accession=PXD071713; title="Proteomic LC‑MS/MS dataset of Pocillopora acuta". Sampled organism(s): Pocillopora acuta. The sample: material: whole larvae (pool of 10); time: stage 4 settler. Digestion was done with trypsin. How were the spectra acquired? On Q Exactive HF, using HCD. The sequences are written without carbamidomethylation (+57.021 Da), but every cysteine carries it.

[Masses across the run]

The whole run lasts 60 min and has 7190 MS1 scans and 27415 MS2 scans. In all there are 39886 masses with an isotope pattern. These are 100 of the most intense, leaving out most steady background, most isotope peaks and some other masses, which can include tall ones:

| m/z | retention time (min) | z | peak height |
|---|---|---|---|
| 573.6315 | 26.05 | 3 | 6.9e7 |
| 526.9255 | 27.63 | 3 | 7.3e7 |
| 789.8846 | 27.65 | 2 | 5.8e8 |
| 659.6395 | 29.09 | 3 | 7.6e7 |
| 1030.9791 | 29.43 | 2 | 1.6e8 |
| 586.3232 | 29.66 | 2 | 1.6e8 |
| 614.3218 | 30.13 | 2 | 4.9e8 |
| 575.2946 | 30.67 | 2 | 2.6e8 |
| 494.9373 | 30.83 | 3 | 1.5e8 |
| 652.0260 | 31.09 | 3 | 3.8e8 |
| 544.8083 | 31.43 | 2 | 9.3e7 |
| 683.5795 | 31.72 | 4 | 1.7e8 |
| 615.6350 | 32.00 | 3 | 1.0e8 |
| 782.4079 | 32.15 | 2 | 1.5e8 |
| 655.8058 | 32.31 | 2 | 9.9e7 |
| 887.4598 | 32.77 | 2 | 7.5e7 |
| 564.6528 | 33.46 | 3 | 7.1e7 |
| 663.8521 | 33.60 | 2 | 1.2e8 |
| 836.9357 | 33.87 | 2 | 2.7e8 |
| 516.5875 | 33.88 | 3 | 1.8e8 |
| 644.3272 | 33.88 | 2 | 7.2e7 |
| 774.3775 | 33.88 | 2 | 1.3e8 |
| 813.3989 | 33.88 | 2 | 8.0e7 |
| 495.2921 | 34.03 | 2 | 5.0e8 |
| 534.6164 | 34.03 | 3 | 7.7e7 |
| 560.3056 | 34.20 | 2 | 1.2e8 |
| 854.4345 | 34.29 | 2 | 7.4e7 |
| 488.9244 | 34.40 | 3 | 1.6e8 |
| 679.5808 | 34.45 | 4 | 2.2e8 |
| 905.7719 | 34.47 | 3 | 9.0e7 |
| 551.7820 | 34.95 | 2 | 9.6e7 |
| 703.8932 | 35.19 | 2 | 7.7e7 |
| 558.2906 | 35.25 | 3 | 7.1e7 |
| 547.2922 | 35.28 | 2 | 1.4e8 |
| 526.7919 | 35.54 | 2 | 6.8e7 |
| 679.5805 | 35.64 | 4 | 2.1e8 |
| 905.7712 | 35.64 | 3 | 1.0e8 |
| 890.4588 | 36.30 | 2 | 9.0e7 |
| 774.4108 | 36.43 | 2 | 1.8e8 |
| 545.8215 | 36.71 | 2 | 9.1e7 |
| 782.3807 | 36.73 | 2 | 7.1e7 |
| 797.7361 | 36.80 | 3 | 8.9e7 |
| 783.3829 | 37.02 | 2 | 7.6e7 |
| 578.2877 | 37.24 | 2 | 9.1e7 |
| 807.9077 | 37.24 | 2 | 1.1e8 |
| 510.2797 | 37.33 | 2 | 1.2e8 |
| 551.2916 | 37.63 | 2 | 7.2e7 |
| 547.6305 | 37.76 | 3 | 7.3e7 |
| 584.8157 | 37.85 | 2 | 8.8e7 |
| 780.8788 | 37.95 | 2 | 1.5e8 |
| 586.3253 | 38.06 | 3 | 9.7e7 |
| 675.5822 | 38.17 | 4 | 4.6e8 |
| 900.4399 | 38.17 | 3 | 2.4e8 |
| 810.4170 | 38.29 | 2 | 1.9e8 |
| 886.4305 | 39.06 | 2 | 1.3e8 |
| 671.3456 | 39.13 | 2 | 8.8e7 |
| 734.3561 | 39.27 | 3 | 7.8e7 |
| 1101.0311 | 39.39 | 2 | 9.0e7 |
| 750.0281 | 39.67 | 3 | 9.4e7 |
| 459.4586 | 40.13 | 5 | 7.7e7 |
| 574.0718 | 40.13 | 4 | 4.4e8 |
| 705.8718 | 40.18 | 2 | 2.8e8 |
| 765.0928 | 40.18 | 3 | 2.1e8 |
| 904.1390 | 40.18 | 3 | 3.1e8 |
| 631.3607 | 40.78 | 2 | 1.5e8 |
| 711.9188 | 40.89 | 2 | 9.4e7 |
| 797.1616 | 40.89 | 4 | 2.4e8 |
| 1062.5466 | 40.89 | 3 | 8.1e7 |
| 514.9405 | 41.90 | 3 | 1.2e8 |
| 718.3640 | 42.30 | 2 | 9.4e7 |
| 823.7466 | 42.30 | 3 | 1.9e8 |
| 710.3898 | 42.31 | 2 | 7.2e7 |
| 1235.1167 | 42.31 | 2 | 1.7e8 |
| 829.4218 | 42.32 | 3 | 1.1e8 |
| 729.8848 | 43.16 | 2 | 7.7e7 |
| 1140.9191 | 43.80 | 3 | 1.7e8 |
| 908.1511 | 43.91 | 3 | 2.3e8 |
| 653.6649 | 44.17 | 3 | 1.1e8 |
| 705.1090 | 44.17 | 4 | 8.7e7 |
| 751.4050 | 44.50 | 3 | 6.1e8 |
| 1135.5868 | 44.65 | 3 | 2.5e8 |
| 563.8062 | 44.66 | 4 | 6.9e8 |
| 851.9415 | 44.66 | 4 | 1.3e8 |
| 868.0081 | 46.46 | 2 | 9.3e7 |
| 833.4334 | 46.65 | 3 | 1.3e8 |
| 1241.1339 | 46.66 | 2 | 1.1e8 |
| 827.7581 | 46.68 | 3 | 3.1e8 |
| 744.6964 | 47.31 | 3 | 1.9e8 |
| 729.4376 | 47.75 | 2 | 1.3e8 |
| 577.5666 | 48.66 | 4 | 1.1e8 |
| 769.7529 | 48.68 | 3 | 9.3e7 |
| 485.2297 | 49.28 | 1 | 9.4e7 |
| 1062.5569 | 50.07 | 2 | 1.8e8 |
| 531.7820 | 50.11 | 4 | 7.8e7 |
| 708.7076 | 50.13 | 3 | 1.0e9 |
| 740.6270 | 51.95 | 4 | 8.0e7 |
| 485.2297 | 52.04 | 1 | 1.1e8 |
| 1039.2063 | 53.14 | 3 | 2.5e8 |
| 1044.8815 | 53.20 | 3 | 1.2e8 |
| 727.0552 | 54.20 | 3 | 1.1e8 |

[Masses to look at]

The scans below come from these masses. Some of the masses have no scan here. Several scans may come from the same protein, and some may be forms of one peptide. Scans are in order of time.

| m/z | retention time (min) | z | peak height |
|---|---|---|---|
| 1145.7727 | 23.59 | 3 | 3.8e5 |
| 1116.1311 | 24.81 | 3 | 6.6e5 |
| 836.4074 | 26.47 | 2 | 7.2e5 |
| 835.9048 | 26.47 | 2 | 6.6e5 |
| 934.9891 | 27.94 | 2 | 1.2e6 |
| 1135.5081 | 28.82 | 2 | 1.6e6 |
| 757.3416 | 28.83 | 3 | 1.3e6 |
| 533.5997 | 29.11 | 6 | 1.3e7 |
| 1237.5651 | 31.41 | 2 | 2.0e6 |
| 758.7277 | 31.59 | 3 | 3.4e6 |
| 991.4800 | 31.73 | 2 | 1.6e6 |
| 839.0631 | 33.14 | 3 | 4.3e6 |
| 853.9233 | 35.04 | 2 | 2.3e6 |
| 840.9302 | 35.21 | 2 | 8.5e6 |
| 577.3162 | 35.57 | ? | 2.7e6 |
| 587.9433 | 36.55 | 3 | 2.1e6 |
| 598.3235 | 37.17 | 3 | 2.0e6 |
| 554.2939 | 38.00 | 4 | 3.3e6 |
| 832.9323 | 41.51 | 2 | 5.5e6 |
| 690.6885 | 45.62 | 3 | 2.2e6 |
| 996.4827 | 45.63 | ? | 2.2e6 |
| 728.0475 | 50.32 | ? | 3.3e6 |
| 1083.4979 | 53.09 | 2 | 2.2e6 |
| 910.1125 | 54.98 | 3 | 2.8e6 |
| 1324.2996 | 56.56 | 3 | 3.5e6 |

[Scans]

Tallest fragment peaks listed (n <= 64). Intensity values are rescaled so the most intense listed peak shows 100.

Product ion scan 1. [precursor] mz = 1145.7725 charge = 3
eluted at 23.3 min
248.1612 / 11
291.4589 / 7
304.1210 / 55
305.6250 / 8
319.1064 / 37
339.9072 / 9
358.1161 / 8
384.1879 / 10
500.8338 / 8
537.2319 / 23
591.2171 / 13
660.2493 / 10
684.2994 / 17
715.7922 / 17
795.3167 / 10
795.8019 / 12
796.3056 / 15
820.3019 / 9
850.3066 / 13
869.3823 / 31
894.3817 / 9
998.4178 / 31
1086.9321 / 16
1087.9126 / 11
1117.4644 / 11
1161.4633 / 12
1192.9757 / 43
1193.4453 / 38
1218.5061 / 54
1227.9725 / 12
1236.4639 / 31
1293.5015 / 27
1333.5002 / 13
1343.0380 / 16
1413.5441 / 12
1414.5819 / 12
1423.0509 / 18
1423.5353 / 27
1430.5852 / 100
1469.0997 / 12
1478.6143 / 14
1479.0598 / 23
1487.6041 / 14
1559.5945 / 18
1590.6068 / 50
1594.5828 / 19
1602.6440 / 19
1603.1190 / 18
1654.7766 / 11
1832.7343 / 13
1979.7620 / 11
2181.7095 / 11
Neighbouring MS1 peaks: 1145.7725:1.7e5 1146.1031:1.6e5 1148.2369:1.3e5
What it could be:
* CASGSQCVNSPDGHECVCPDGYEGQFCETK, secure, 99%
Matched peaks: y12 at 1430.5852 | y10 at 1218.5061 | y13 at 1590.6068 | y20(2+) at 1192.9757 | b3 at 319.1064 | y8 at 998.4178 | y7 at 869.3823 | y21(2+) at 1236.4639 | y22(2+) at 1293.5015 | y4 at 537.2319 | b28(2+) at 1594.5828 | y28(2+) at 1602.6440 | y24(2+) at 1423.0509 | y5 at 684.2994 | y12(2+) at 715.7922 | y18(2+) at 1086.9321 | y23(2+) at 1343.0380 | y13(2+) isotope at 796.3056 | b8 at 850.3066 | b6 at 591.2171 | y21-17(2+) at 1227.9725 | y12-17 at 1413.5441 | y13(2+) at 795.8019 | y2 at 248.1612 | b4-18 at 358.1161

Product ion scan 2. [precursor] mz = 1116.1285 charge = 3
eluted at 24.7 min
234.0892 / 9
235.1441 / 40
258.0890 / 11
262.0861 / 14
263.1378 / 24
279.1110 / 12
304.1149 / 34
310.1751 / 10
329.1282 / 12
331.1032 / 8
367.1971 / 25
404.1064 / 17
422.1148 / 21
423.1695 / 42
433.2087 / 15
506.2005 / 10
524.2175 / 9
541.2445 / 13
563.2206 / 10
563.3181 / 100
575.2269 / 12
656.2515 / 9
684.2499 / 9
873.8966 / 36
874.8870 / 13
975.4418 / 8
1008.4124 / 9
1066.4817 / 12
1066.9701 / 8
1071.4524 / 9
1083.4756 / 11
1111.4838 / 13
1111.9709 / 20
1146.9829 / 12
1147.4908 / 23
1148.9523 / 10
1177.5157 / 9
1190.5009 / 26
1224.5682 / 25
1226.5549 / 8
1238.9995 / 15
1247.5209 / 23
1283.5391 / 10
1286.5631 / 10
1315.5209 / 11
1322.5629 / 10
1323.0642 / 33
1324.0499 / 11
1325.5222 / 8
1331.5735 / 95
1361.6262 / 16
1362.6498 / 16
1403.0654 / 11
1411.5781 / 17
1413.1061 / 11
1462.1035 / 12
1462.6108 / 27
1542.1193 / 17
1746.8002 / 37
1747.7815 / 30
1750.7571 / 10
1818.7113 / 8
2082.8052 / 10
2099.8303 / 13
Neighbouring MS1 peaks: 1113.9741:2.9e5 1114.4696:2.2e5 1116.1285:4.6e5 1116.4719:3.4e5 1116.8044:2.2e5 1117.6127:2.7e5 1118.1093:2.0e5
What it could be:
* YVCTCPANSACNSNPCGAHGTCETLPVGYK via the M+1 peak, probable, 90%
Matched peaks: y5 at 563.3181 | y25(2+) at 1331.5735 | b3 at 423.1695 | a2 at 235.1441 | y16 at 1746.8002 | y16(2+) at 873.8966 | y25-17(2+) at 1323.0642 | y27(2+) isotope at 1462.6108 | y22(2+) at 1190.5009 | y3 at 367.1971 | b2 at 263.1378 | y23(2+) at 1247.5209 | y21(2+) isotope at 1147.4908 | int(CTC) at 422.1148 | y26(2+) at 1411.5781 | int(CTC-18) at 404.1064 | y28(2+) at 1542.1193 | y12 at 1361.6262 | y23-17(2+) at 1238.9995 | int(CT) at 262.0861 | y20(2+) at 1111.4838 | int(CPA) at 329.1282 | y21(2+) at 1146.9829 | y27(2+) at 1462.1035 | y26-17(2+) at 1403.0654 | int(CP) at 258.0890 | b4-18 at 506.2005 | y2 at 310.1751 | y25-18(2+) at 1322.5629 | int(CT-28) at 234.0892 | b4 at 524.2175 | a5 at 656.2515 | b5 at 684.2499

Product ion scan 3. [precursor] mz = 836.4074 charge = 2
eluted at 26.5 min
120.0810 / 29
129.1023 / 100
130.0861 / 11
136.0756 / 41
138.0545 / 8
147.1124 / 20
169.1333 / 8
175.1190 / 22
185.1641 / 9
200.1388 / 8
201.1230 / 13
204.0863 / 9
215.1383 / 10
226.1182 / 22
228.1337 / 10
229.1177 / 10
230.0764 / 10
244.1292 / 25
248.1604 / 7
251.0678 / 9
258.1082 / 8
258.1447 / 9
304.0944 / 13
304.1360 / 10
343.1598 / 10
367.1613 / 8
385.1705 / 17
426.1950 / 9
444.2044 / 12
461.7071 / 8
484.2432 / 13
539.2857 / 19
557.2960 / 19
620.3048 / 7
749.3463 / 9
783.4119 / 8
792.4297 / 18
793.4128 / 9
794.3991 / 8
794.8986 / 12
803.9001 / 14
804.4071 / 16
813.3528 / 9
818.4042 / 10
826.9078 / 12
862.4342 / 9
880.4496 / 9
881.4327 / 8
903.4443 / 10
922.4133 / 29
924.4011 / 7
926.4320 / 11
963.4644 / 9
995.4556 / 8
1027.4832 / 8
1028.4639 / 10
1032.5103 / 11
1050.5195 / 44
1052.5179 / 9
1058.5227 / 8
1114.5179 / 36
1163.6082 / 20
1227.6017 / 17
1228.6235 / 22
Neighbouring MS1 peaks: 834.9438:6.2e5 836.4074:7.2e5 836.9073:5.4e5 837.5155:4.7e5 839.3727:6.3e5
What it could be:
* EADKISTLEQYAM[Oxidation]R via the M+1 peak, probable, 90%
Matched peaks: y9-64 at 1050.5195 | immonium Y at 136.0756 | y9 at 1114.5179 | y1 at 175.1190 | y10-64 at 1163.6082 | b5-18 at 539.2857 | b5 at 557.2960 | y10 at 1227.6017 | precursor-64(2+) isotope at 804.4071 | precursor-64(2+) at 803.9001 | b4 at 444.2044 | precursor-18(2+) at 826.9078 | y7 at 926.4320 | y6 at 813.3528 | y7-64 at 862.4342 | b4-18 at 426.1950 | y8 at 1027.4832

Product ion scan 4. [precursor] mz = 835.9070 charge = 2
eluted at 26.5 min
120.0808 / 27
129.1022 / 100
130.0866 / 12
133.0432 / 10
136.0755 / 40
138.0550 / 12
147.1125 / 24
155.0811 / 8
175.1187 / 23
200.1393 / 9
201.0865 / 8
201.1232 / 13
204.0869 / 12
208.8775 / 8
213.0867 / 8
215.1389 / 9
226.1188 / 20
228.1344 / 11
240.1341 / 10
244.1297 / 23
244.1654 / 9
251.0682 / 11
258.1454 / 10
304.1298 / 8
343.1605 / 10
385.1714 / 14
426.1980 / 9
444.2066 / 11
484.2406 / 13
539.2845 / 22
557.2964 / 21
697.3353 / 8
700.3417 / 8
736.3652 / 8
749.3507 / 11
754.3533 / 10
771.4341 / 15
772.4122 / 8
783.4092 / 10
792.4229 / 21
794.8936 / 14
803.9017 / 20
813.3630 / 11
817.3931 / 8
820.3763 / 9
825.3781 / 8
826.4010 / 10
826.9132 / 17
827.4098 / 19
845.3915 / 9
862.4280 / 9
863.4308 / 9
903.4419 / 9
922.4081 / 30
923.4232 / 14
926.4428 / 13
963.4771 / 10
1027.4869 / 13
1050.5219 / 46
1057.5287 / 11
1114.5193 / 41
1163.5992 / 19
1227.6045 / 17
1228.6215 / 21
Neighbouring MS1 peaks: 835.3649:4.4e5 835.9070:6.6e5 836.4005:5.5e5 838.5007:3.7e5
What it could be:
* EADKISTLEQYAM[Oxidation]R, secure, 99%
Matched peaks: y9-64 at 1050.5219 | y9 at 1114.5193 | immonium Y at 136.0755 | y1 at 175.1187 | b5-18 at 539.2845 | b5 at 557.2964 | precursor-64(2+) at 803.9017 | y10-64 at 1163.5992 | y10 at 1227.6045 | y7 at 926.4428 | y8 at 1027.4869 | y6 at 813.3630 | b4 at 444.2066 | b4-18 at 426.1980 | b2 at 201.0865

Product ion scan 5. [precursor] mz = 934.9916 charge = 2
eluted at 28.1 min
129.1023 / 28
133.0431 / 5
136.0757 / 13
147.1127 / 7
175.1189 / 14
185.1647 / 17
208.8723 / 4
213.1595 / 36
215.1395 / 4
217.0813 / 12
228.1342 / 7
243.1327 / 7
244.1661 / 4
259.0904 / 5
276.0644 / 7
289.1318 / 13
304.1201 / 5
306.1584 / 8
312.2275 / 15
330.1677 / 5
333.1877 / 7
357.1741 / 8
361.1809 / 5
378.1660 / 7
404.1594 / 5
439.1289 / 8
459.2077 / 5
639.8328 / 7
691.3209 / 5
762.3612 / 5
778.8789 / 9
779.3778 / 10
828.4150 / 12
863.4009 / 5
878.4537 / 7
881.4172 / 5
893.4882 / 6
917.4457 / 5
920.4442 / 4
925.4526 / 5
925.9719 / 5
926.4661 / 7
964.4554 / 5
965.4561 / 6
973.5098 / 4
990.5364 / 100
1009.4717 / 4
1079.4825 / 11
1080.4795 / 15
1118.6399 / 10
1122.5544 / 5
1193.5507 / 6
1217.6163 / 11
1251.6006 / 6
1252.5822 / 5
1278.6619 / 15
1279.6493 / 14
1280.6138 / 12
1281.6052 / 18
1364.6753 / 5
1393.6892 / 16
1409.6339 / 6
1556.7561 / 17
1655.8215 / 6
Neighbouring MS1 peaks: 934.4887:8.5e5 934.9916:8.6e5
What it could be:
* IVVYDCKPGYQLVGTR via the M+1 peak, secure, 99%
Matched peaks: y9 at 990.5364 | b2 at 213.1595 | y13 at 1556.7561 | a2 at 185.1647 | y12 at 1393.6892 | y11 at 1278.6619 | b3 at 312.2275 | y1 at 175.1189 | immonium Y at 136.0757 | int(CK) at 289.1318 | y14(2+) at 828.4150 | y13(2+) isotope at 779.3778 | y10 at 1118.6399 | y13(2+) at 778.8789 | int(YDC) at 439.1289 | y11(2+) at 639.8328 | int(VYD) at 378.1660 | precursor-17(2+) isotope at 926.4661 | int(DC) at 276.0644 | y3 at 333.1877 | y14 at 1655.8215 | y8 at 893.4882 | precursor-17(2+) at 925.9719 | immonium C(cam) at 133.0431 | int(DCK) at 404.1594 | y9-17 at 973.5098

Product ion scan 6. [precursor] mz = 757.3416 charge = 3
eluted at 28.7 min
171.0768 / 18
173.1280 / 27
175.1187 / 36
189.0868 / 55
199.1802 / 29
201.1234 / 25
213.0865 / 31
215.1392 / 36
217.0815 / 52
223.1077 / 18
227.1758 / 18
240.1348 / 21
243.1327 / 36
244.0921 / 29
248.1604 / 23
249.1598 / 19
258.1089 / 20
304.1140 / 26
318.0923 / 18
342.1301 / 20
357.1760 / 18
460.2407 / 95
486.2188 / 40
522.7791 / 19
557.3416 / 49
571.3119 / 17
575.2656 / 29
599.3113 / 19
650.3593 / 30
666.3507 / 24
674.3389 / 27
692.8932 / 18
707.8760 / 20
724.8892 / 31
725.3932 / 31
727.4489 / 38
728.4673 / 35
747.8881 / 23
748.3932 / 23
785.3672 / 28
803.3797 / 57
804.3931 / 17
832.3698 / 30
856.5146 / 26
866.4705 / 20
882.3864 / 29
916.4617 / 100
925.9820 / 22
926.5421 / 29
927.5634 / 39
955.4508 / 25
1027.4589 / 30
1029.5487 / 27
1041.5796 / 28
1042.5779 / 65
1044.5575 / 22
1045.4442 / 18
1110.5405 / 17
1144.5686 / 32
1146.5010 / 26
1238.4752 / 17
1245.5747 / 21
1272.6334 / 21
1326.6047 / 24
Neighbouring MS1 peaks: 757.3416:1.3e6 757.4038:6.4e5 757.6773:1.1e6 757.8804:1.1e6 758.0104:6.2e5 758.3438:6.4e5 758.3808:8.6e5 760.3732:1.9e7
What it could be:
* STSANSYNTVVTYTCNQGFR, probable, 90%
Matched peaks: b2 at 189.0868 | y1 at 175.1187 | y7 at 882.3864 | y9 at 1146.5010 | y10 at 1245.5747 | b3-18 at 258.1089 | b2-18 at 171.0768 | y8 at 1045.4442

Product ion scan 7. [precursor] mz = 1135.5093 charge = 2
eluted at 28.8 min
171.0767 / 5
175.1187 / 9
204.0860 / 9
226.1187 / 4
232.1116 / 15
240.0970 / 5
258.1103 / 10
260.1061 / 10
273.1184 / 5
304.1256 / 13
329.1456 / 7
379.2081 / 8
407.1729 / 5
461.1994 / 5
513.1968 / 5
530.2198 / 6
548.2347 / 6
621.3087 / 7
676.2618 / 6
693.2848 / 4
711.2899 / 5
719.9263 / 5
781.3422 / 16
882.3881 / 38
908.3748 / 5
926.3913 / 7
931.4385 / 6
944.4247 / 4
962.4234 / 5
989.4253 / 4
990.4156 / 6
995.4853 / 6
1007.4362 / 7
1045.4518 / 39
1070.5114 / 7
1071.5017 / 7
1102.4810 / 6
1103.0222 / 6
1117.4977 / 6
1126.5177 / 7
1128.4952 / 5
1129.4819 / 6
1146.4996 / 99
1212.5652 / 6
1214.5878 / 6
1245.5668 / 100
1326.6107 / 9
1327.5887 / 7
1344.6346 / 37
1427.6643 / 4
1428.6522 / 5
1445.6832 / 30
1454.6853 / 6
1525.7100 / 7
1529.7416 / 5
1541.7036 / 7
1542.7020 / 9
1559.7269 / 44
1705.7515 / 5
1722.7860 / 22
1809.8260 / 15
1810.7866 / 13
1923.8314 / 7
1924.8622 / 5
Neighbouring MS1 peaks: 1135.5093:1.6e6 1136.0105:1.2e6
The same neutral mass as scan 6, in a different charge state and at about the same time. Shared peaks include scan 6's y1, y7, y8, y9 and y10.
What it could be:
* STSANSYNTVVTYTCNQGFR, secure, 99%
Matched peaks: y10 at 1245.5668 | y9 at 1146.4996 | y13 at 1559.7269 | y8 at 1045.4518 | y7 at 882.3881 | y11 at 1344.6346 | y12 at 1445.6832 | y14 at 1722.7860 | y6 at 781.3422 | y15 at 1809.8260 | b3-18 at 258.1103 | y13-17 at 1542.7020 | y1 at 175.1187 | y3 at 379.2081 | y13-18 at 1541.7036 | b10-18 at 1007.4362 | b4-18 at 329.1456 | y5 at 621.3087 | b9 at 926.3913 | b6 at 548.2347 | b6-18 at 530.2198 | y9-17 at 1129.4819 | y9-18 at 1128.4952 | b2-18 at 171.0767 | y14-17 at 1705.7515 | b9-18 at 908.3748 | int(SAN) at 273.1184 | y12-17 at 1428.6522 | b5 at 461.1994 | b7 at 711.2899 | b7-18 at 693.2848 | y12-18 at 1427.6643

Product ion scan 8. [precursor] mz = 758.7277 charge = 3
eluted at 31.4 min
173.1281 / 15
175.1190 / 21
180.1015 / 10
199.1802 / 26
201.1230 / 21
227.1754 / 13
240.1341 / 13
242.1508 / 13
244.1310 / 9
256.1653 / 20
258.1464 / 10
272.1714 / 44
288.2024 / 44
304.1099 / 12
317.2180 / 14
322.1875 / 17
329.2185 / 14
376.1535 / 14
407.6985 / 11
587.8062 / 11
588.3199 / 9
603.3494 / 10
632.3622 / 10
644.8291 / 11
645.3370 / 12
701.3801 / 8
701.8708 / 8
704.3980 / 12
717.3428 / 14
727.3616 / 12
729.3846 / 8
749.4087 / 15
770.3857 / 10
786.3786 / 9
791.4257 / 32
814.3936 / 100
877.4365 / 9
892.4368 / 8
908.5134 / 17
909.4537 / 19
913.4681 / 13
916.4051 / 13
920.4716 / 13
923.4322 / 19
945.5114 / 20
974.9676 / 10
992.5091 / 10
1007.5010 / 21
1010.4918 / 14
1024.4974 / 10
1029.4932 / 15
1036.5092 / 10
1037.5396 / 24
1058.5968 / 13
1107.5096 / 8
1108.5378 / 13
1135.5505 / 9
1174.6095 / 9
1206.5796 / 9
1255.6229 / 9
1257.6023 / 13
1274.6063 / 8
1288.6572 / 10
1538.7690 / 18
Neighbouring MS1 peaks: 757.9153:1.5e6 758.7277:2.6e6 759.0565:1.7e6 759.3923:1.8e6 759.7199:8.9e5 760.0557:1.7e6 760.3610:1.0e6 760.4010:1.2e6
What it could be:
* LSGVYSKPVSFTSESTSIDIR via the M+1 peak, secure, 99%
Matched peaks: y2 at 288.2024 | y7 at 791.4257 | y9 at 1007.5010 | b2 at 201.1230 | y1 at 175.1190 | y14 at 1538.7690 | a2 at 173.1281 | y10 at 1108.5378 | y8 at 920.4716 | b3-18 at 240.1341 | y6 at 704.3980 | y5 at 603.3494 | b3 at 258.1464 | y11 at 1255.6229 | int(SGV) at 244.1310 | y16(2+) at 877.4365

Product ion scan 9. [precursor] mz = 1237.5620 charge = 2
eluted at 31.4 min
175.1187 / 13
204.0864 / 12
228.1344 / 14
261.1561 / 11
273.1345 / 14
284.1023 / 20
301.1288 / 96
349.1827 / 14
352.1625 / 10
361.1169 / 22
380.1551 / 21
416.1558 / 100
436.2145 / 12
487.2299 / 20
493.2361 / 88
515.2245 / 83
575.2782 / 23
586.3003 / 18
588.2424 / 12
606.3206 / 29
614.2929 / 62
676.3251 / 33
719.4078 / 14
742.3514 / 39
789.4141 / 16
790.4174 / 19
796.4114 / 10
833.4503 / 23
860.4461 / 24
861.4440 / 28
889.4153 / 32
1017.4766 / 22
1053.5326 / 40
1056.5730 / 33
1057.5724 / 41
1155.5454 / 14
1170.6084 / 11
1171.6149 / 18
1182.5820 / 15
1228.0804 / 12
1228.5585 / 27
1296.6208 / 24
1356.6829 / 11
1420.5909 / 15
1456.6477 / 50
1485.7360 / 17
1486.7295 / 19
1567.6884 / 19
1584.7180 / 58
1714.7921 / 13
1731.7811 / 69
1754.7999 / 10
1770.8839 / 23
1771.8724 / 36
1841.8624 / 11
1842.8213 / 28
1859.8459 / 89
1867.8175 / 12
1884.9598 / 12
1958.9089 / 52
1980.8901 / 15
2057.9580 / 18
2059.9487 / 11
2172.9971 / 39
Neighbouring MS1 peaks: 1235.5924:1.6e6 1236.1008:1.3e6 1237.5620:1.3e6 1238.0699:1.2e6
What it could be:
* YHDVVQFQCNEGYNLIGSSSR via the M+1 peak, secure, 99%
Matched peaks: b3 at 416.1558 | b2 at 301.1288 | y16 at 1859.8459 | y5 at 493.2361 | b4 at 515.2245 | y15 at 1731.7811 | b5 at 614.2929 | y14 at 1584.7180 | y17 at 1958.9089 | y13 at 1456.6477 | y10 at 1053.5326 | y19 at 2172.9971 | b6 at 742.3514 | b7 at 889.4153 | y6 at 606.3206 | y16-17 at 1842.8213 | precursor-17(2+) at 1228.5585 | y12 at 1296.6208 | y8 at 833.4503 | b8 at 1017.4766 | a4 at 487.2299 | y14-17 at 1567.6884 | y18 at 2057.9580 | a5 at 586.3003 | b16 at 1980.8901 | y11 at 1182.5820 | b11 at 1420.5909 | y7 at 719.4078 | int(VQ) at 228.1344 | y3 at 349.1827 | a2 at 273.1345 | y1 at 175.1187 | y4 at 436.2145 | b15 at 1867.8175 | int(HDV) at 352.1625

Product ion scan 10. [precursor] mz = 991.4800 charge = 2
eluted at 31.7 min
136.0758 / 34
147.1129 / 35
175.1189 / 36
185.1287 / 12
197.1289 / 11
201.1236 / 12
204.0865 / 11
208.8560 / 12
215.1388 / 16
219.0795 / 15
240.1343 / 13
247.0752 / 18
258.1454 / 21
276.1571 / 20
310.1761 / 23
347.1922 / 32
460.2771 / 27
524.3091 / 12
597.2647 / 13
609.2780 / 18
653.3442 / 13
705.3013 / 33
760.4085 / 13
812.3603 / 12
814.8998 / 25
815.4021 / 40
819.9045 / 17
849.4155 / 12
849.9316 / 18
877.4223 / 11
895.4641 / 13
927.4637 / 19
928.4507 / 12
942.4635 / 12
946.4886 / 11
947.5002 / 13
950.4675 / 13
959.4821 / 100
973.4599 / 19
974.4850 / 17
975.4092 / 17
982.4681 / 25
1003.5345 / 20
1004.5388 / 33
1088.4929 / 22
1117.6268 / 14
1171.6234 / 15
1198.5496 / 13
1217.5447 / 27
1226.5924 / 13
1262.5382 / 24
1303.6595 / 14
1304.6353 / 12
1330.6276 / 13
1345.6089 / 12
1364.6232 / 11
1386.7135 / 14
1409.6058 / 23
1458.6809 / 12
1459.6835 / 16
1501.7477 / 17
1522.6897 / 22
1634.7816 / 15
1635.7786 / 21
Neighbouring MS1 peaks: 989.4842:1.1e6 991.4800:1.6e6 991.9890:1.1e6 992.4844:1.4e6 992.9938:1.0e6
What it could be:
* [Acetyl]-ASGTVDREM[Oxidation]EQFILAEK, probable, 90%
Matched peaks: precursor-64(2+) at 959.4821 | y1 at 147.1129 | b12(2+) at 705.3013 | y3 at 347.1922 | y4 at 460.2771 | precursor-18(2+) at 982.4681 | b11 at 1262.5382 | b12 at 1409.6058 | b13 at 1522.6897 | y2-18 at 258.1454 | b14 at 1635.7786 | y2 at 276.1571 | b12-64 at 1345.6089
Probably mixed in: VGSTHDSQYIEIETLYK/2 at m/z 991.99, with y2 at 310.1761 | y4 at 524.3091 | b6 at 597.2647 | b8 at 812.3603 | y9 at 1171.6234 | b11 at 1217.5447 | b12 at 1330.6276 | y11 at 1386.7135 | b13 at 1459.6835 | y12 at 1501.7477

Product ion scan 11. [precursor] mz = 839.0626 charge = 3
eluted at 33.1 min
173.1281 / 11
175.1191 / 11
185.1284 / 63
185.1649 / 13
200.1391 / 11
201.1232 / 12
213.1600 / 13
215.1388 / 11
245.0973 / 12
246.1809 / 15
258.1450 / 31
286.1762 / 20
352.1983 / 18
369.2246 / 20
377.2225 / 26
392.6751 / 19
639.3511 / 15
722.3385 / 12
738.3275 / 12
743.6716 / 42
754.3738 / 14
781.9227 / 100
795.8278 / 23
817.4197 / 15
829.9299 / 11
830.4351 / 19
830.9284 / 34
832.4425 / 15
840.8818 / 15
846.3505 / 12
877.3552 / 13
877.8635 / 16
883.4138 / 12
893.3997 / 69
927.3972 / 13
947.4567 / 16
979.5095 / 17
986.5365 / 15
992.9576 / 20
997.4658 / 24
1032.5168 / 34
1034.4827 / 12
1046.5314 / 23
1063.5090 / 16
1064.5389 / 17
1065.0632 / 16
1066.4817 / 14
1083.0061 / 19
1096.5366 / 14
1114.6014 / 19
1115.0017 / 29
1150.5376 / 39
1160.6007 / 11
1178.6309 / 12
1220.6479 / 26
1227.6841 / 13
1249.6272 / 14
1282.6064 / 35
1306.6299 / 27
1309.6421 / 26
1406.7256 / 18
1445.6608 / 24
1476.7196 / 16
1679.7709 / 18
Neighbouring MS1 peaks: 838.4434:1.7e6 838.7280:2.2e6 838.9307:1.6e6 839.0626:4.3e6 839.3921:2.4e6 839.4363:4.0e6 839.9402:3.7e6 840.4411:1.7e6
What it could be:
* AITPM[Oxidation]GTFPHYGEVNEDYVMVK via the M+1 peak, secure, 98%
Matched peaks: b2 at 185.1284 | y19(3+) at 743.6716 | y11 at 1282.6064 | y19(2+) at 1115.0017 | y3 at 377.2225 | y12 at 1445.6608 | y8 at 997.4658 | y17(2+) at 992.9576 | b3 at 286.1762 | y19-64(2+) at 1083.0061 | y14 at 1679.7709 | y2 at 246.1809 | y5 at 639.3511 | y6 at 754.3738 | y9 at 1096.5366 | y18(2+) at 1066.4817 | y18-64(2+) at 1034.4827

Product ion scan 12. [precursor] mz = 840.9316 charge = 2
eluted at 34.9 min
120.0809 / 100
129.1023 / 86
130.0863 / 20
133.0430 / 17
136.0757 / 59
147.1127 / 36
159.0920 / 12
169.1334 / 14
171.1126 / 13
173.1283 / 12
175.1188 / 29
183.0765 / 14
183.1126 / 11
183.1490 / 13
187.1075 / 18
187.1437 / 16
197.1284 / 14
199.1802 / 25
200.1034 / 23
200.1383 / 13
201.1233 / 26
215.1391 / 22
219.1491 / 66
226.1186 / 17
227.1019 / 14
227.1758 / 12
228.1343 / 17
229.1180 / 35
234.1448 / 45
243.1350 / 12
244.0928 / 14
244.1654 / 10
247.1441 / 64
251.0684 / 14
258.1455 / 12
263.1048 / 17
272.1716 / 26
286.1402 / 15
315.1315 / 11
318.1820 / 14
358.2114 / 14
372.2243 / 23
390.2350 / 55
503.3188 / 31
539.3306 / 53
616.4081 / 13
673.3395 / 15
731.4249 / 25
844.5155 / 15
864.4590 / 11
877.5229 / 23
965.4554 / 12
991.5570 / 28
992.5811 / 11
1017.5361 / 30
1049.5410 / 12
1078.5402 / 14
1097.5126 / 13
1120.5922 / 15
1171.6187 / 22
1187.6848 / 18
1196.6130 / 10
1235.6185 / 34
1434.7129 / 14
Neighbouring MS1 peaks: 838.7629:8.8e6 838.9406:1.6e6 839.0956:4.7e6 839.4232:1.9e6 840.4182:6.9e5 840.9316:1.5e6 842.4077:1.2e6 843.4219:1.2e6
What it could be:
* VFAQDEM[Oxidation]IDIIGVSK, secure, 99%
Matched peaks: immonium F at 120.0809 | y1-18 at 129.1023 | a2 at 219.1491 | b2 at 247.1441 | y4 at 390.2350 | y2 at 234.1448 | y1 at 147.1127 | int(ID) at 229.1180 | y11 at 1235.6185 | y5 at 503.3188 | y9 at 991.5570 | int(ID-28) at 201.1233 | y7 at 731.4249 | int(II-28) at 199.1802 | int(AQ) at 200.1034 | y4-18 at 372.2243 | y11-64 at 1171.6187 | y1-17 at 130.0863 | int(VS) at 187.1075 | y12-18(2+) at 673.3395 | y8 at 844.5155 | y10 at 1120.5922 | b3 at 318.1820 | int(QD) at 244.0928 | y13 at 1434.7129 | y6 at 616.4081 | int(IG) at 171.1126 | int(II) at 227.1758 | int(AQD) at 315.1315

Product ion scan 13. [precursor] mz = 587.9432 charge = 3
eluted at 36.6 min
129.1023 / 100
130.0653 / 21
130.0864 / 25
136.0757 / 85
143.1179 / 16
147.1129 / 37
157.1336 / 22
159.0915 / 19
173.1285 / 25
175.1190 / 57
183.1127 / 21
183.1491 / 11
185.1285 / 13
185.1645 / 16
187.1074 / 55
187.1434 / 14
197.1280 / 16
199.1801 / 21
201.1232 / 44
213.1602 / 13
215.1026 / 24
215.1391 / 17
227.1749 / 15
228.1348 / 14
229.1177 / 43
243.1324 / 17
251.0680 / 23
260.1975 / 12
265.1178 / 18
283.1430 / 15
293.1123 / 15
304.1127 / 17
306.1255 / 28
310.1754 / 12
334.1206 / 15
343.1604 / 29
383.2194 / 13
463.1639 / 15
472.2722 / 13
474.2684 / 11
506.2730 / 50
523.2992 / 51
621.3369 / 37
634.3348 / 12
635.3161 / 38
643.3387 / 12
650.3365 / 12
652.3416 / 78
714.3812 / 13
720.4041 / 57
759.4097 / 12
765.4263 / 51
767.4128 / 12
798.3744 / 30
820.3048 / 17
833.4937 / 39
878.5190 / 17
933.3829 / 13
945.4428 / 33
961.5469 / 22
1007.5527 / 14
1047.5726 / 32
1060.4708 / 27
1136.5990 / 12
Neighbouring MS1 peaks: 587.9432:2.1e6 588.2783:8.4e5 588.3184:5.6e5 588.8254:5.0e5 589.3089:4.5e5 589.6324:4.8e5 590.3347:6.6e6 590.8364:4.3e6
What it could be:
* M[Oxidation]WEYEELLEGYKR, secure, 99%
Matched peaks: immonium Y at 136.0757 | y5 at 652.3416 | y1 at 175.1190 | y4 at 523.2992 | y6 at 765.4263 | y4-17 at 506.2730 | y5-17 at 635.3161 | a2 at 306.1255 | immonium W at 159.0915 | y7 at 878.5190 | b2 at 334.1206 | b3 at 463.1639 | y8 at 1007.5527 | y6(2+) at 383.2194 | y9 at 1136.5990 | y5-18 at 634.3348 | y10(2+) at 650.3365

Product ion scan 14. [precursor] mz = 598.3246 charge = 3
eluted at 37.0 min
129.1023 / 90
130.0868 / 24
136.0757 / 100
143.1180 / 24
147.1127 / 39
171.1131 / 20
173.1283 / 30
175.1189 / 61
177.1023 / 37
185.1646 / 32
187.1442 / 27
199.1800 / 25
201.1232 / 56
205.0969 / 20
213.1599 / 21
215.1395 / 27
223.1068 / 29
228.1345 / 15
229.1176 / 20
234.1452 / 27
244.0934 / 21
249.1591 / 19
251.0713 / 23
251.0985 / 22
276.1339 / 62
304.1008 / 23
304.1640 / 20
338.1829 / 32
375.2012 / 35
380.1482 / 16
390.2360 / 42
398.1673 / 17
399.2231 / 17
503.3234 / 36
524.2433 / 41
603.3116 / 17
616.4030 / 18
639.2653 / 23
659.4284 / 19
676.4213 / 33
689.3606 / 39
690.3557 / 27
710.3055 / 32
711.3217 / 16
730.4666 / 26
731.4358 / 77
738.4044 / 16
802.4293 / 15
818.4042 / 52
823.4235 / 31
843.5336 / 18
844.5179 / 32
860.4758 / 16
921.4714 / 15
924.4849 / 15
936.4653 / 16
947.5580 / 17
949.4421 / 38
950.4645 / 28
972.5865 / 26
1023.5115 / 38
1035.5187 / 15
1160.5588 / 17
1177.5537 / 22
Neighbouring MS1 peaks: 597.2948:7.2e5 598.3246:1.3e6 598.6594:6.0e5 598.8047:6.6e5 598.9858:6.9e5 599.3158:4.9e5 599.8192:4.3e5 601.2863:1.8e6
Against scan 12, the neutral mass is about 112.10 Da heavier. The peaks in common include scan 12's y1, y2, y4, y5, y6, y7 and y8.
What it could be:
* KVFAQDEMIDIIGVSK, secure, 99%
Matched peaks: y1-18 at 129.1023 | y7 at 731.4358 | b7 at 818.4042 | y4 at 390.2360 | y1 at 147.1127 | b6 at 689.3606 | b8 at 949.4421 | y5 at 503.3234 | y8 at 844.5179 | y2 at 234.1452 | y1-17 at 130.0868 | b10 at 1177.5537 | y6 at 616.4030 | int(DIIG) at 399.2231
Probably mixed in: FQVIDQQATSLHSLIADGEYR/4 at m/z 598.55, with y1 at 175.1189 | b2 at 276.1339 | y2 at 338.1829 | b3 at 375.2012 | y4 at 524.2433 | b5 at 603.3116 | y6 at 710.3055 | y9 at 1023.5115

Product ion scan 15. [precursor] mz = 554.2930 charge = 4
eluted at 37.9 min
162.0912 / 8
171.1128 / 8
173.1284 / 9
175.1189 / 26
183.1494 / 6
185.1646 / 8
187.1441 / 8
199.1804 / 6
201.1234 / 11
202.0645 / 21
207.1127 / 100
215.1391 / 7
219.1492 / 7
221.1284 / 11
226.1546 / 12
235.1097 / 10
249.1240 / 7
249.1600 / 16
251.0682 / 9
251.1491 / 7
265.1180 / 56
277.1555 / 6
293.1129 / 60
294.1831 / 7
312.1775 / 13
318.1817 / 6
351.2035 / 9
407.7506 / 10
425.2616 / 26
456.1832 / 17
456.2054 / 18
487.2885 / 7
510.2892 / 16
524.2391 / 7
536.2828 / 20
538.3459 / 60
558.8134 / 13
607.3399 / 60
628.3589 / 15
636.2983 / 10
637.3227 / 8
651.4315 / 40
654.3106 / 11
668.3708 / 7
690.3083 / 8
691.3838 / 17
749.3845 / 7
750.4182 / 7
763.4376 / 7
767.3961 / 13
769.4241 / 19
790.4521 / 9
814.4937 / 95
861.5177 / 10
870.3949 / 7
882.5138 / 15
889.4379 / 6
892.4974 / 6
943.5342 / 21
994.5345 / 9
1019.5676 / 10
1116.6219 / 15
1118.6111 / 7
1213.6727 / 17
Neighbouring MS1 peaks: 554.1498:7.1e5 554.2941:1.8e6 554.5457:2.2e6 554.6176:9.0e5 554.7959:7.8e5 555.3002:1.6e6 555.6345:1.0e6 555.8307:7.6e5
What it could be:
* SFPKDDPTLPPHLTAFVGFK, secure, 99%
Matched peaks: a2 at 207.1127 | y11(2+) at 607.3399 | y7 at 769.4241 | int(PKDD) at 456.2054 | y11 at 1213.6727 | y9(2+) at 510.2892 | y10 at 1116.6219 | y8 at 882.5138 | y10(2+) at 558.8134 | int(PKDDPT) at 654.3106 | b2 at 235.1097 | y9 at 1019.5676 | y3 at 351.2035 | b6 at 690.3083 | b8-18 at 870.3949 | y2 at 294.1831 | y6 at 668.3708 | y2-17 at 277.1555 | int(AFV) at 318.1817

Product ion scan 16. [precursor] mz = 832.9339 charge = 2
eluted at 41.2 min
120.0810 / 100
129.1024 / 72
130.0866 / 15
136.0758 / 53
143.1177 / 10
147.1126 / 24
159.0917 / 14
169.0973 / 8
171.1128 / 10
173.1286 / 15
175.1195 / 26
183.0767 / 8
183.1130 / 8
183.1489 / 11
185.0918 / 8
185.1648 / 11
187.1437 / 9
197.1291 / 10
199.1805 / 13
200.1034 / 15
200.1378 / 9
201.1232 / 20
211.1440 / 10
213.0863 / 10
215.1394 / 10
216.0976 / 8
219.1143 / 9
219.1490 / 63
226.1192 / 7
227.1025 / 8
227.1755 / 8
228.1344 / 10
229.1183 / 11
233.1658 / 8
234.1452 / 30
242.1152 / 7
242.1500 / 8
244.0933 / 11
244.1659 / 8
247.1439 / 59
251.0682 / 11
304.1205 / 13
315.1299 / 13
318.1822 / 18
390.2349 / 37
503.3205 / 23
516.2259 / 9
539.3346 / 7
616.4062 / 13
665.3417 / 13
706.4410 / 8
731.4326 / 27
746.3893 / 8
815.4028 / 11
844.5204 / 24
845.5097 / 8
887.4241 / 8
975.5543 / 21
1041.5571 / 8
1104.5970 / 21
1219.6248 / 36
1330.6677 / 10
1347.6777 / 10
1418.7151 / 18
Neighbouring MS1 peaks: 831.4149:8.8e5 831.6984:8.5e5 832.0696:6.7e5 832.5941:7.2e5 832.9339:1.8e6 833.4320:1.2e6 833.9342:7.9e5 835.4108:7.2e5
Compared with scan 12, the neutral mass is about 16.00 Da lighter. Recurring here: that scan's b3, y1, y2, y4, y5, y6, y7 and y8. Moved by the same mass: that scan's y9 to 975.5543, y10 to 1104.5970, y11 to 1219.6248, y13 to 1418.7151.
What it could be:
* VFAQDEMIDIIGVSK, secure, 99%
Matched peaks: immonium F at 120.0810 | y1-18 at 129.1024 | a2 at 219.1490 | b2 at 247.1439 | y4 at 390.2349 | y11 at 1219.6248 | y2 at 234.1452 | y7 at 731.4326 | y1 at 147.1126 | y8 at 844.5204 | y5 at 503.3205 | y10 at 1104.5970 | y9 at 975.5543 | int(ID-28) at 201.1232 | y13 at 1418.7151 | b3 at 318.1822 | y1-17 at 130.0866 | int(AQ) at 200.1034 | int(II-28) at 199.1805 | y12-18(2+) at 665.3417 | y6 at 616.4062 | int(AQD) at 315.1299 | int(QD) at 244.0933 | int(ID) at 229.1183 | int(IG) at 171.1128 | y12 at 1347.6777 | int(IG-28) at 143.1177 | y12-17 at 1330.6677 | int(FA) at 219.1143 | int(II) at 227.1755 | int(QD-28) at 216.0976

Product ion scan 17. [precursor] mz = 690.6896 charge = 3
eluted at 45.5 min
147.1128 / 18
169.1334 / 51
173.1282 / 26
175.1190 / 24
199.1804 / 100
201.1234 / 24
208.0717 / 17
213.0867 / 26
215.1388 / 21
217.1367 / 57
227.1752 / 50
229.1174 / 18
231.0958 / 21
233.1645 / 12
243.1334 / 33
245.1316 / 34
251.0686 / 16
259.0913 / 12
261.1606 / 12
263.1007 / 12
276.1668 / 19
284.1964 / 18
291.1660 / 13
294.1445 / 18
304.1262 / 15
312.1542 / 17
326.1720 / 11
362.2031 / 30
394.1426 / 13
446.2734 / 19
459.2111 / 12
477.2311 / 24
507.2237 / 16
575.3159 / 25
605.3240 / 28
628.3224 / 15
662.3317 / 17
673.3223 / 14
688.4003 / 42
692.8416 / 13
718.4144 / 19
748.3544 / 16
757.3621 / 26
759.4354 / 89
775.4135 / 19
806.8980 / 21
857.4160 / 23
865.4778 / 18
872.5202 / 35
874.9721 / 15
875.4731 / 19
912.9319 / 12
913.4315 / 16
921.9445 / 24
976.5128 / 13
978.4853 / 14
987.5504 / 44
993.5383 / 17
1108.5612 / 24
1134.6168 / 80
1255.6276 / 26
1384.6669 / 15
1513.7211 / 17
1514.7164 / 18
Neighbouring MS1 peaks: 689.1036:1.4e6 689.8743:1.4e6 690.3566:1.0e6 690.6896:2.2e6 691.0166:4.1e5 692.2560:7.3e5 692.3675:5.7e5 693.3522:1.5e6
What it could be: unassigned
A peptide near this m/z would explain some peaks: LMFDIALETGLR/2 at m/z 689.87, with y1 at 175.1190 | b2 at 245.1316 | y4 at 446.2734 | b4 at 507.2237 | y5 at 575.3159 | y6 at 688.4003 | y7 at 759.4354 | y8 at 872.5202 | y9 at 987.5504 | y10 at 1134.6168

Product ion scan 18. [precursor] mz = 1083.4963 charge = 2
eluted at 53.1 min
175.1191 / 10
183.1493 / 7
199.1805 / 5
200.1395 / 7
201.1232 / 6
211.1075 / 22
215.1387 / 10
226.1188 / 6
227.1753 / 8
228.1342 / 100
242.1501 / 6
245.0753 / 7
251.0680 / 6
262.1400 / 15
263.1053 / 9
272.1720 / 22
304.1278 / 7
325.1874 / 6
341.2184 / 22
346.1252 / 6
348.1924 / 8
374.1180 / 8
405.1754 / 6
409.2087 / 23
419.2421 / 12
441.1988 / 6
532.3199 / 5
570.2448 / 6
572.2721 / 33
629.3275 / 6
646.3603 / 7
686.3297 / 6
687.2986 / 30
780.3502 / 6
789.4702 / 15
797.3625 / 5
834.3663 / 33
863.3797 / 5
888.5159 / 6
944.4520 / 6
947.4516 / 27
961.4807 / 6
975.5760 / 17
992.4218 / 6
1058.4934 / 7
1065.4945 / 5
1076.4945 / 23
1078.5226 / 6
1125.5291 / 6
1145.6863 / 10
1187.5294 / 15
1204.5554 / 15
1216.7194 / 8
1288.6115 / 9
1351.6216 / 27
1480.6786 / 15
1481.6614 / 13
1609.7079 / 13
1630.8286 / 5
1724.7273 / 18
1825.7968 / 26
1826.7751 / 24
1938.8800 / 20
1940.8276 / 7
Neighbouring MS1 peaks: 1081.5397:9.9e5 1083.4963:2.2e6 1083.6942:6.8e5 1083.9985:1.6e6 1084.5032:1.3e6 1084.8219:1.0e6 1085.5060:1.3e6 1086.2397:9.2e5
What it could be:
* VQLTDEEFQELFDYFDK, secure, 99%
Matched peaks: b2 at 228.1342 | y4 at 572.2721 | y6 at 834.3663 | y5 at 687.2986 | y10 at 1351.6216 | y7 at 947.4516 | y14 at 1825.7968 | y3 at 409.2087 | y8 at 1076.4945 | b2-17 at 211.1075 | b3 at 341.2184 | y15 at 1938.8800 | y13 at 1724.7273 | y2 at 262.1400 | y9 at 1204.5554 | y9-17 at 1187.5294 | y12 at 1609.7079 | int(LT) at 215.1387 | int(FD) at 263.1053 | int(DEE) at 374.1180 | a2 at 200.1395 | int(DE) at 245.0753 | y8-18 at 1058.4934 | int(EFQ) at 405.1754 | int(QL) at 242.1501 | int(TDE) at 346.1252 | b6 at 686.3297 | b7-18 at 797.3625

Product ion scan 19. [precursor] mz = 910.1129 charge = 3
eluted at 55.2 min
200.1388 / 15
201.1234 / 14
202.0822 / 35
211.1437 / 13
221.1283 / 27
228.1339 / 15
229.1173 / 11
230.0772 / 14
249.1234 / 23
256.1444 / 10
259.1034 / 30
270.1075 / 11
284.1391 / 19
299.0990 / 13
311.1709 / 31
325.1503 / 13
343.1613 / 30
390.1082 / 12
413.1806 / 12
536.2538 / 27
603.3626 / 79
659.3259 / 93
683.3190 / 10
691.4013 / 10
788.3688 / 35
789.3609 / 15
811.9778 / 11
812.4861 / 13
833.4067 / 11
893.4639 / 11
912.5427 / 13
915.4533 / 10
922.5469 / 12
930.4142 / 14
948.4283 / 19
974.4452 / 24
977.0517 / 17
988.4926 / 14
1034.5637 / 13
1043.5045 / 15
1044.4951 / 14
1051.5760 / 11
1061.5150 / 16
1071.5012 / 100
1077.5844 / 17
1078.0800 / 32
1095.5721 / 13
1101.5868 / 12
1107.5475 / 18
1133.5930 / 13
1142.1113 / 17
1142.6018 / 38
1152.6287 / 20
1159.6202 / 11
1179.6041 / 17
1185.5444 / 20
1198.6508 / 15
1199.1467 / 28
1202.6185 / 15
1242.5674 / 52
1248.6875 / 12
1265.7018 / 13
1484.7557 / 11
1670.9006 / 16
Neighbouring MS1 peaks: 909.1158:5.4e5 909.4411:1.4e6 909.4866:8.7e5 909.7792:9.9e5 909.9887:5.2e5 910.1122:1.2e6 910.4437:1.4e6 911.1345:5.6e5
What it could be:
* DNCFGAN[Deamidated]YIYELLTEGYGLSGLKK via the M+2 peak, uncertain, 45%
* DNCFGANYIYELLTEGYGLSGLKK via the M+3 peak, uncertain, 45%
Matched peaks under the best match: a2 at 202.0822 | y11 at 1152.6287 | y15 at 1670.9006 | b2 at 230.0772 | y12 at 1265.7018 | y20(2+) at 1095.5721 | y12-17 at 1248.6875 | b3 at 390.1082 | y10 at 1051.5760

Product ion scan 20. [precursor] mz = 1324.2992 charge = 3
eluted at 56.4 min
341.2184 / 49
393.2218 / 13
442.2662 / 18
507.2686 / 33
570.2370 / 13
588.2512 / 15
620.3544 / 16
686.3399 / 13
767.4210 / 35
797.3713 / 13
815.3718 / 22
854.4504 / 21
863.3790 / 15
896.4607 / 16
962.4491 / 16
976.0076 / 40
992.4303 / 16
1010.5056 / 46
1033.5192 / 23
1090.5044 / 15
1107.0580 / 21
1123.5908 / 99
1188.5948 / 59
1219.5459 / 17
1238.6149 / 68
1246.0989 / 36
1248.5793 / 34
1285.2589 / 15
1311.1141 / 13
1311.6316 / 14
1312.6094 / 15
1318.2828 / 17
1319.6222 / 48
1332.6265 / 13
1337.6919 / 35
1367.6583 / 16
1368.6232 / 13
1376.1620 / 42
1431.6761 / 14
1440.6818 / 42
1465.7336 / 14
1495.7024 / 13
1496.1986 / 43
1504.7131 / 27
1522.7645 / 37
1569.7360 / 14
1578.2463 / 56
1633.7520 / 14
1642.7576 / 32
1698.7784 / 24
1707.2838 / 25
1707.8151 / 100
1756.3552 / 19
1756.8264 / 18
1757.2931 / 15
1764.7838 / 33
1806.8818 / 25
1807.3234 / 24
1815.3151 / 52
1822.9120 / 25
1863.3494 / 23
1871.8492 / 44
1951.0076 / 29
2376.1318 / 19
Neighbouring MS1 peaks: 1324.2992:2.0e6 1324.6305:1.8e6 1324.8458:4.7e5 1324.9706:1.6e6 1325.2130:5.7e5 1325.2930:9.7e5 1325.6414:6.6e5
What it could be:
* VQLTDEEFQELFDYFDKDKGGQVDINEFINAFR via the M+1 peak, secure, 99%
Matched peaks: y9 at 1123.5908 | y10 at 1238.6149 | y20(2+) at 1188.5948 | y26(2+) at 1578.2463 | y30(2+) at 1815.3151 | b3 at 341.2184 | y22(2+) at 1319.6222 | y8 at 1010.5056 | y31(2+) at 1871.8492 | y25-17(2+) at 1496.1986 | y24(2+) at 1440.6818 | y23(2+) at 1376.1620 | y17(2+) at 976.0076 | y13 at 1522.7645 | y21(2+) at 1246.0989 | y11 at 1337.6919 | y6 at 767.4210 | y4 at 507.2686 | y29(2+) at 1764.7838 | y27(2+) at 1642.7576 | y17 at 1951.0076 | y25(2+) at 1504.7131 | y28(2+) at 1707.2838 | y16 at 1822.9120 | y28-17(2+) at 1698.7784 | y31-17(2+) at 1863.3494 | y18(2+) at 1033.5192 | b7 at 815.3718 | y19(2+) at 1107.0580 | y15(2+) at 854.4504 | y20 at 2376.1318 | b4 at 442.2662 | b10 at 1219.5459 | precursor-17(3+) at 1318.2828 | y7 at 896.4607 | y23-17(2+) at 1367.6583 | y5 at 620.3544 | b8 at 962.4491 | b9 at 1090.5044 | y26-17(2+) at 1569.7360 | y12 at 1465.7336 | y24-18(2+) at 1431.6761 | y27-18(2+) at 1633.7520 | y3 at 393.2218 | b6 at 686.3399 | b11 at 1332.6265 | y22-17(2+) at 1311.1141 | y25-18(2+) at 1495.7024 | b7-18 at 797.3713

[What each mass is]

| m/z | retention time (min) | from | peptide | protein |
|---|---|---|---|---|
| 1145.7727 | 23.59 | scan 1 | CASGSQCVNSPDGHECVCPDGYEGQFCETK | Sushi, von Willebrand factor type A, EGF and pentraxin domain-containing protein 1 (A0AAU9WDN6) |
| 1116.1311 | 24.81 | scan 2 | YVCTCPANSACNSNPCGAHGTCETLPVGYK via the M+1 peak | Sushi, von Willebrand factor type A, EGF and pentraxin domain-containing protein 1 (A0AAU9WDN6) |
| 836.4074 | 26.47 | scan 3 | EADKISTLEQYAM[Oxidation]R via the M+1 peak | T-complex protein 1 subunit epsilon (A0A3M6TK98) |
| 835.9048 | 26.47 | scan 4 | EADKISTLEQYAM[Oxidation]R | T-complex protein 1 subunit epsilon (A0A3M6TK98) |
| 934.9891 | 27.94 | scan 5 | IVVYDCKPGYQLVGTR via the M+1 peak | Sushi, von Willebrand factor type A, EGF and pentraxin domain-containing protein 1 (A0AAU9WDN6) |
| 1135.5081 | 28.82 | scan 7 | STSANSYNTVVTYTCNQGFR | Sushi, von Willebrand factor type A, EGF and pentraxin domain-containing protein 1 (A0AAU9WDN6) |
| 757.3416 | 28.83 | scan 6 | STSANSYNTVVTYTCNQGFR | Sushi, von Willebrand factor type A, EGF and pentraxin domain-containing protein 1 (A0AAU9WDN6) |
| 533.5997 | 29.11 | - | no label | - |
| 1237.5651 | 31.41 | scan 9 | YHDVVQFQCNEGYNLIGSSSR via the M+1 peak | Sushi, von Willebrand factor type A, EGF and pentraxin domain-containing protein 1 (A0AAU9WDN6) |
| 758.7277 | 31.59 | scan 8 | LSGVYSKPVSFTSESTSIDIR via the M+1 peak | Sushi, von Willebrand factor type A, EGF and pentraxin domain-containing protein 1 (A0AAU9WDN6) |
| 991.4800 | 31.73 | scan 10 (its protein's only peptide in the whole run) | [Acetyl]-ASGTVDREM[Oxidation]EQFILAEK | Mitochondrial import inner membrane translocase subunit (A0A3M6UW17) (rests on one peptide) |
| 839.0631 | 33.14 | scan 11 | AITPM[Oxidation]GTFPHYGEVNEDYVMVK via the M+1 peak | 60S ribosomal protein L3 (A0A3M6TAM5) |
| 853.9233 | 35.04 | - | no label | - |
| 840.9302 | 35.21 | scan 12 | VFAQDEM[Oxidation]IDIIGVSK | 60S ribosomal protein L3 (A0A3M6TAM5) |
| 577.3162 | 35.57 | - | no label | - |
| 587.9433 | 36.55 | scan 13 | M[Oxidation]WEYEELLEGYKR | Asparagine--tRNA ligase, cytoplasmic (A0AAU9VU95) |
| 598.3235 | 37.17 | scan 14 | KVFAQDEMIDIIGVSK | 60S ribosomal protein L3 (A0A3M6TAM5) |
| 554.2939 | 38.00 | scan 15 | SFPKDDPTLPPHLTAFVGFK | 60S ribosomal protein L3 (A0A3M6TAM5) |
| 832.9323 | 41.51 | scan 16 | VFAQDEMIDIIGVSK | 60S ribosomal protein L3 (A0A3M6TAM5) |
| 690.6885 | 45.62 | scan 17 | no label | - |
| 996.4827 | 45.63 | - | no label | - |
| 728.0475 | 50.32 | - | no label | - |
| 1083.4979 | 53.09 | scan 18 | VQLTDEEFQELFDYFDK | EF-hand domain-containing protein (A0A3M6TII7) |
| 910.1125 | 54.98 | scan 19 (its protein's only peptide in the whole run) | DNCFGAN[Deamidated]YIYELLTEGYGLSGLKK via the M+2 peak (uncertain) | Apyrase (A0AAU9XFU2) (rests on one peptide) |
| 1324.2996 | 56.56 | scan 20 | VQLTDEEFQELFDYFDKDKGGQVDINEFINAFR via the M+1 peak | EF-hand domain-containing protein (A0A3M6TII7) |

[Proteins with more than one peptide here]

- Scans 1, 2, 5, 6, 7, 8 and 9: 6 peptides of Sushi, von Willebrand factor type A, EGF and pentraxin domain-containing protein 1 (PMEA_00005976, A0AAU9WDN6, Pocillopora meandrina). These scans cover residues 1200-1229, 1634-1663, 1933-1952, 2113-2133, 2174-2189 and 2279-2299 of its 2435 residues.
- Scans 11, 12, 14, 15 and 16: 4 peptides of 60S ribosomal protein L3 (pdam_00011824, A0A3M6TAM5, Pocillopora damicornis). These scans cover residues 43-62, 222-237 and 326-347 of its 418 residues.
- Scans 18 and 20: 2 peptides of EF-hand domain-containing protein (pdam_00013250, A0A3M6TII7, Pocillopora damicornis). These scans cover residues 54-86 of its 188 residues.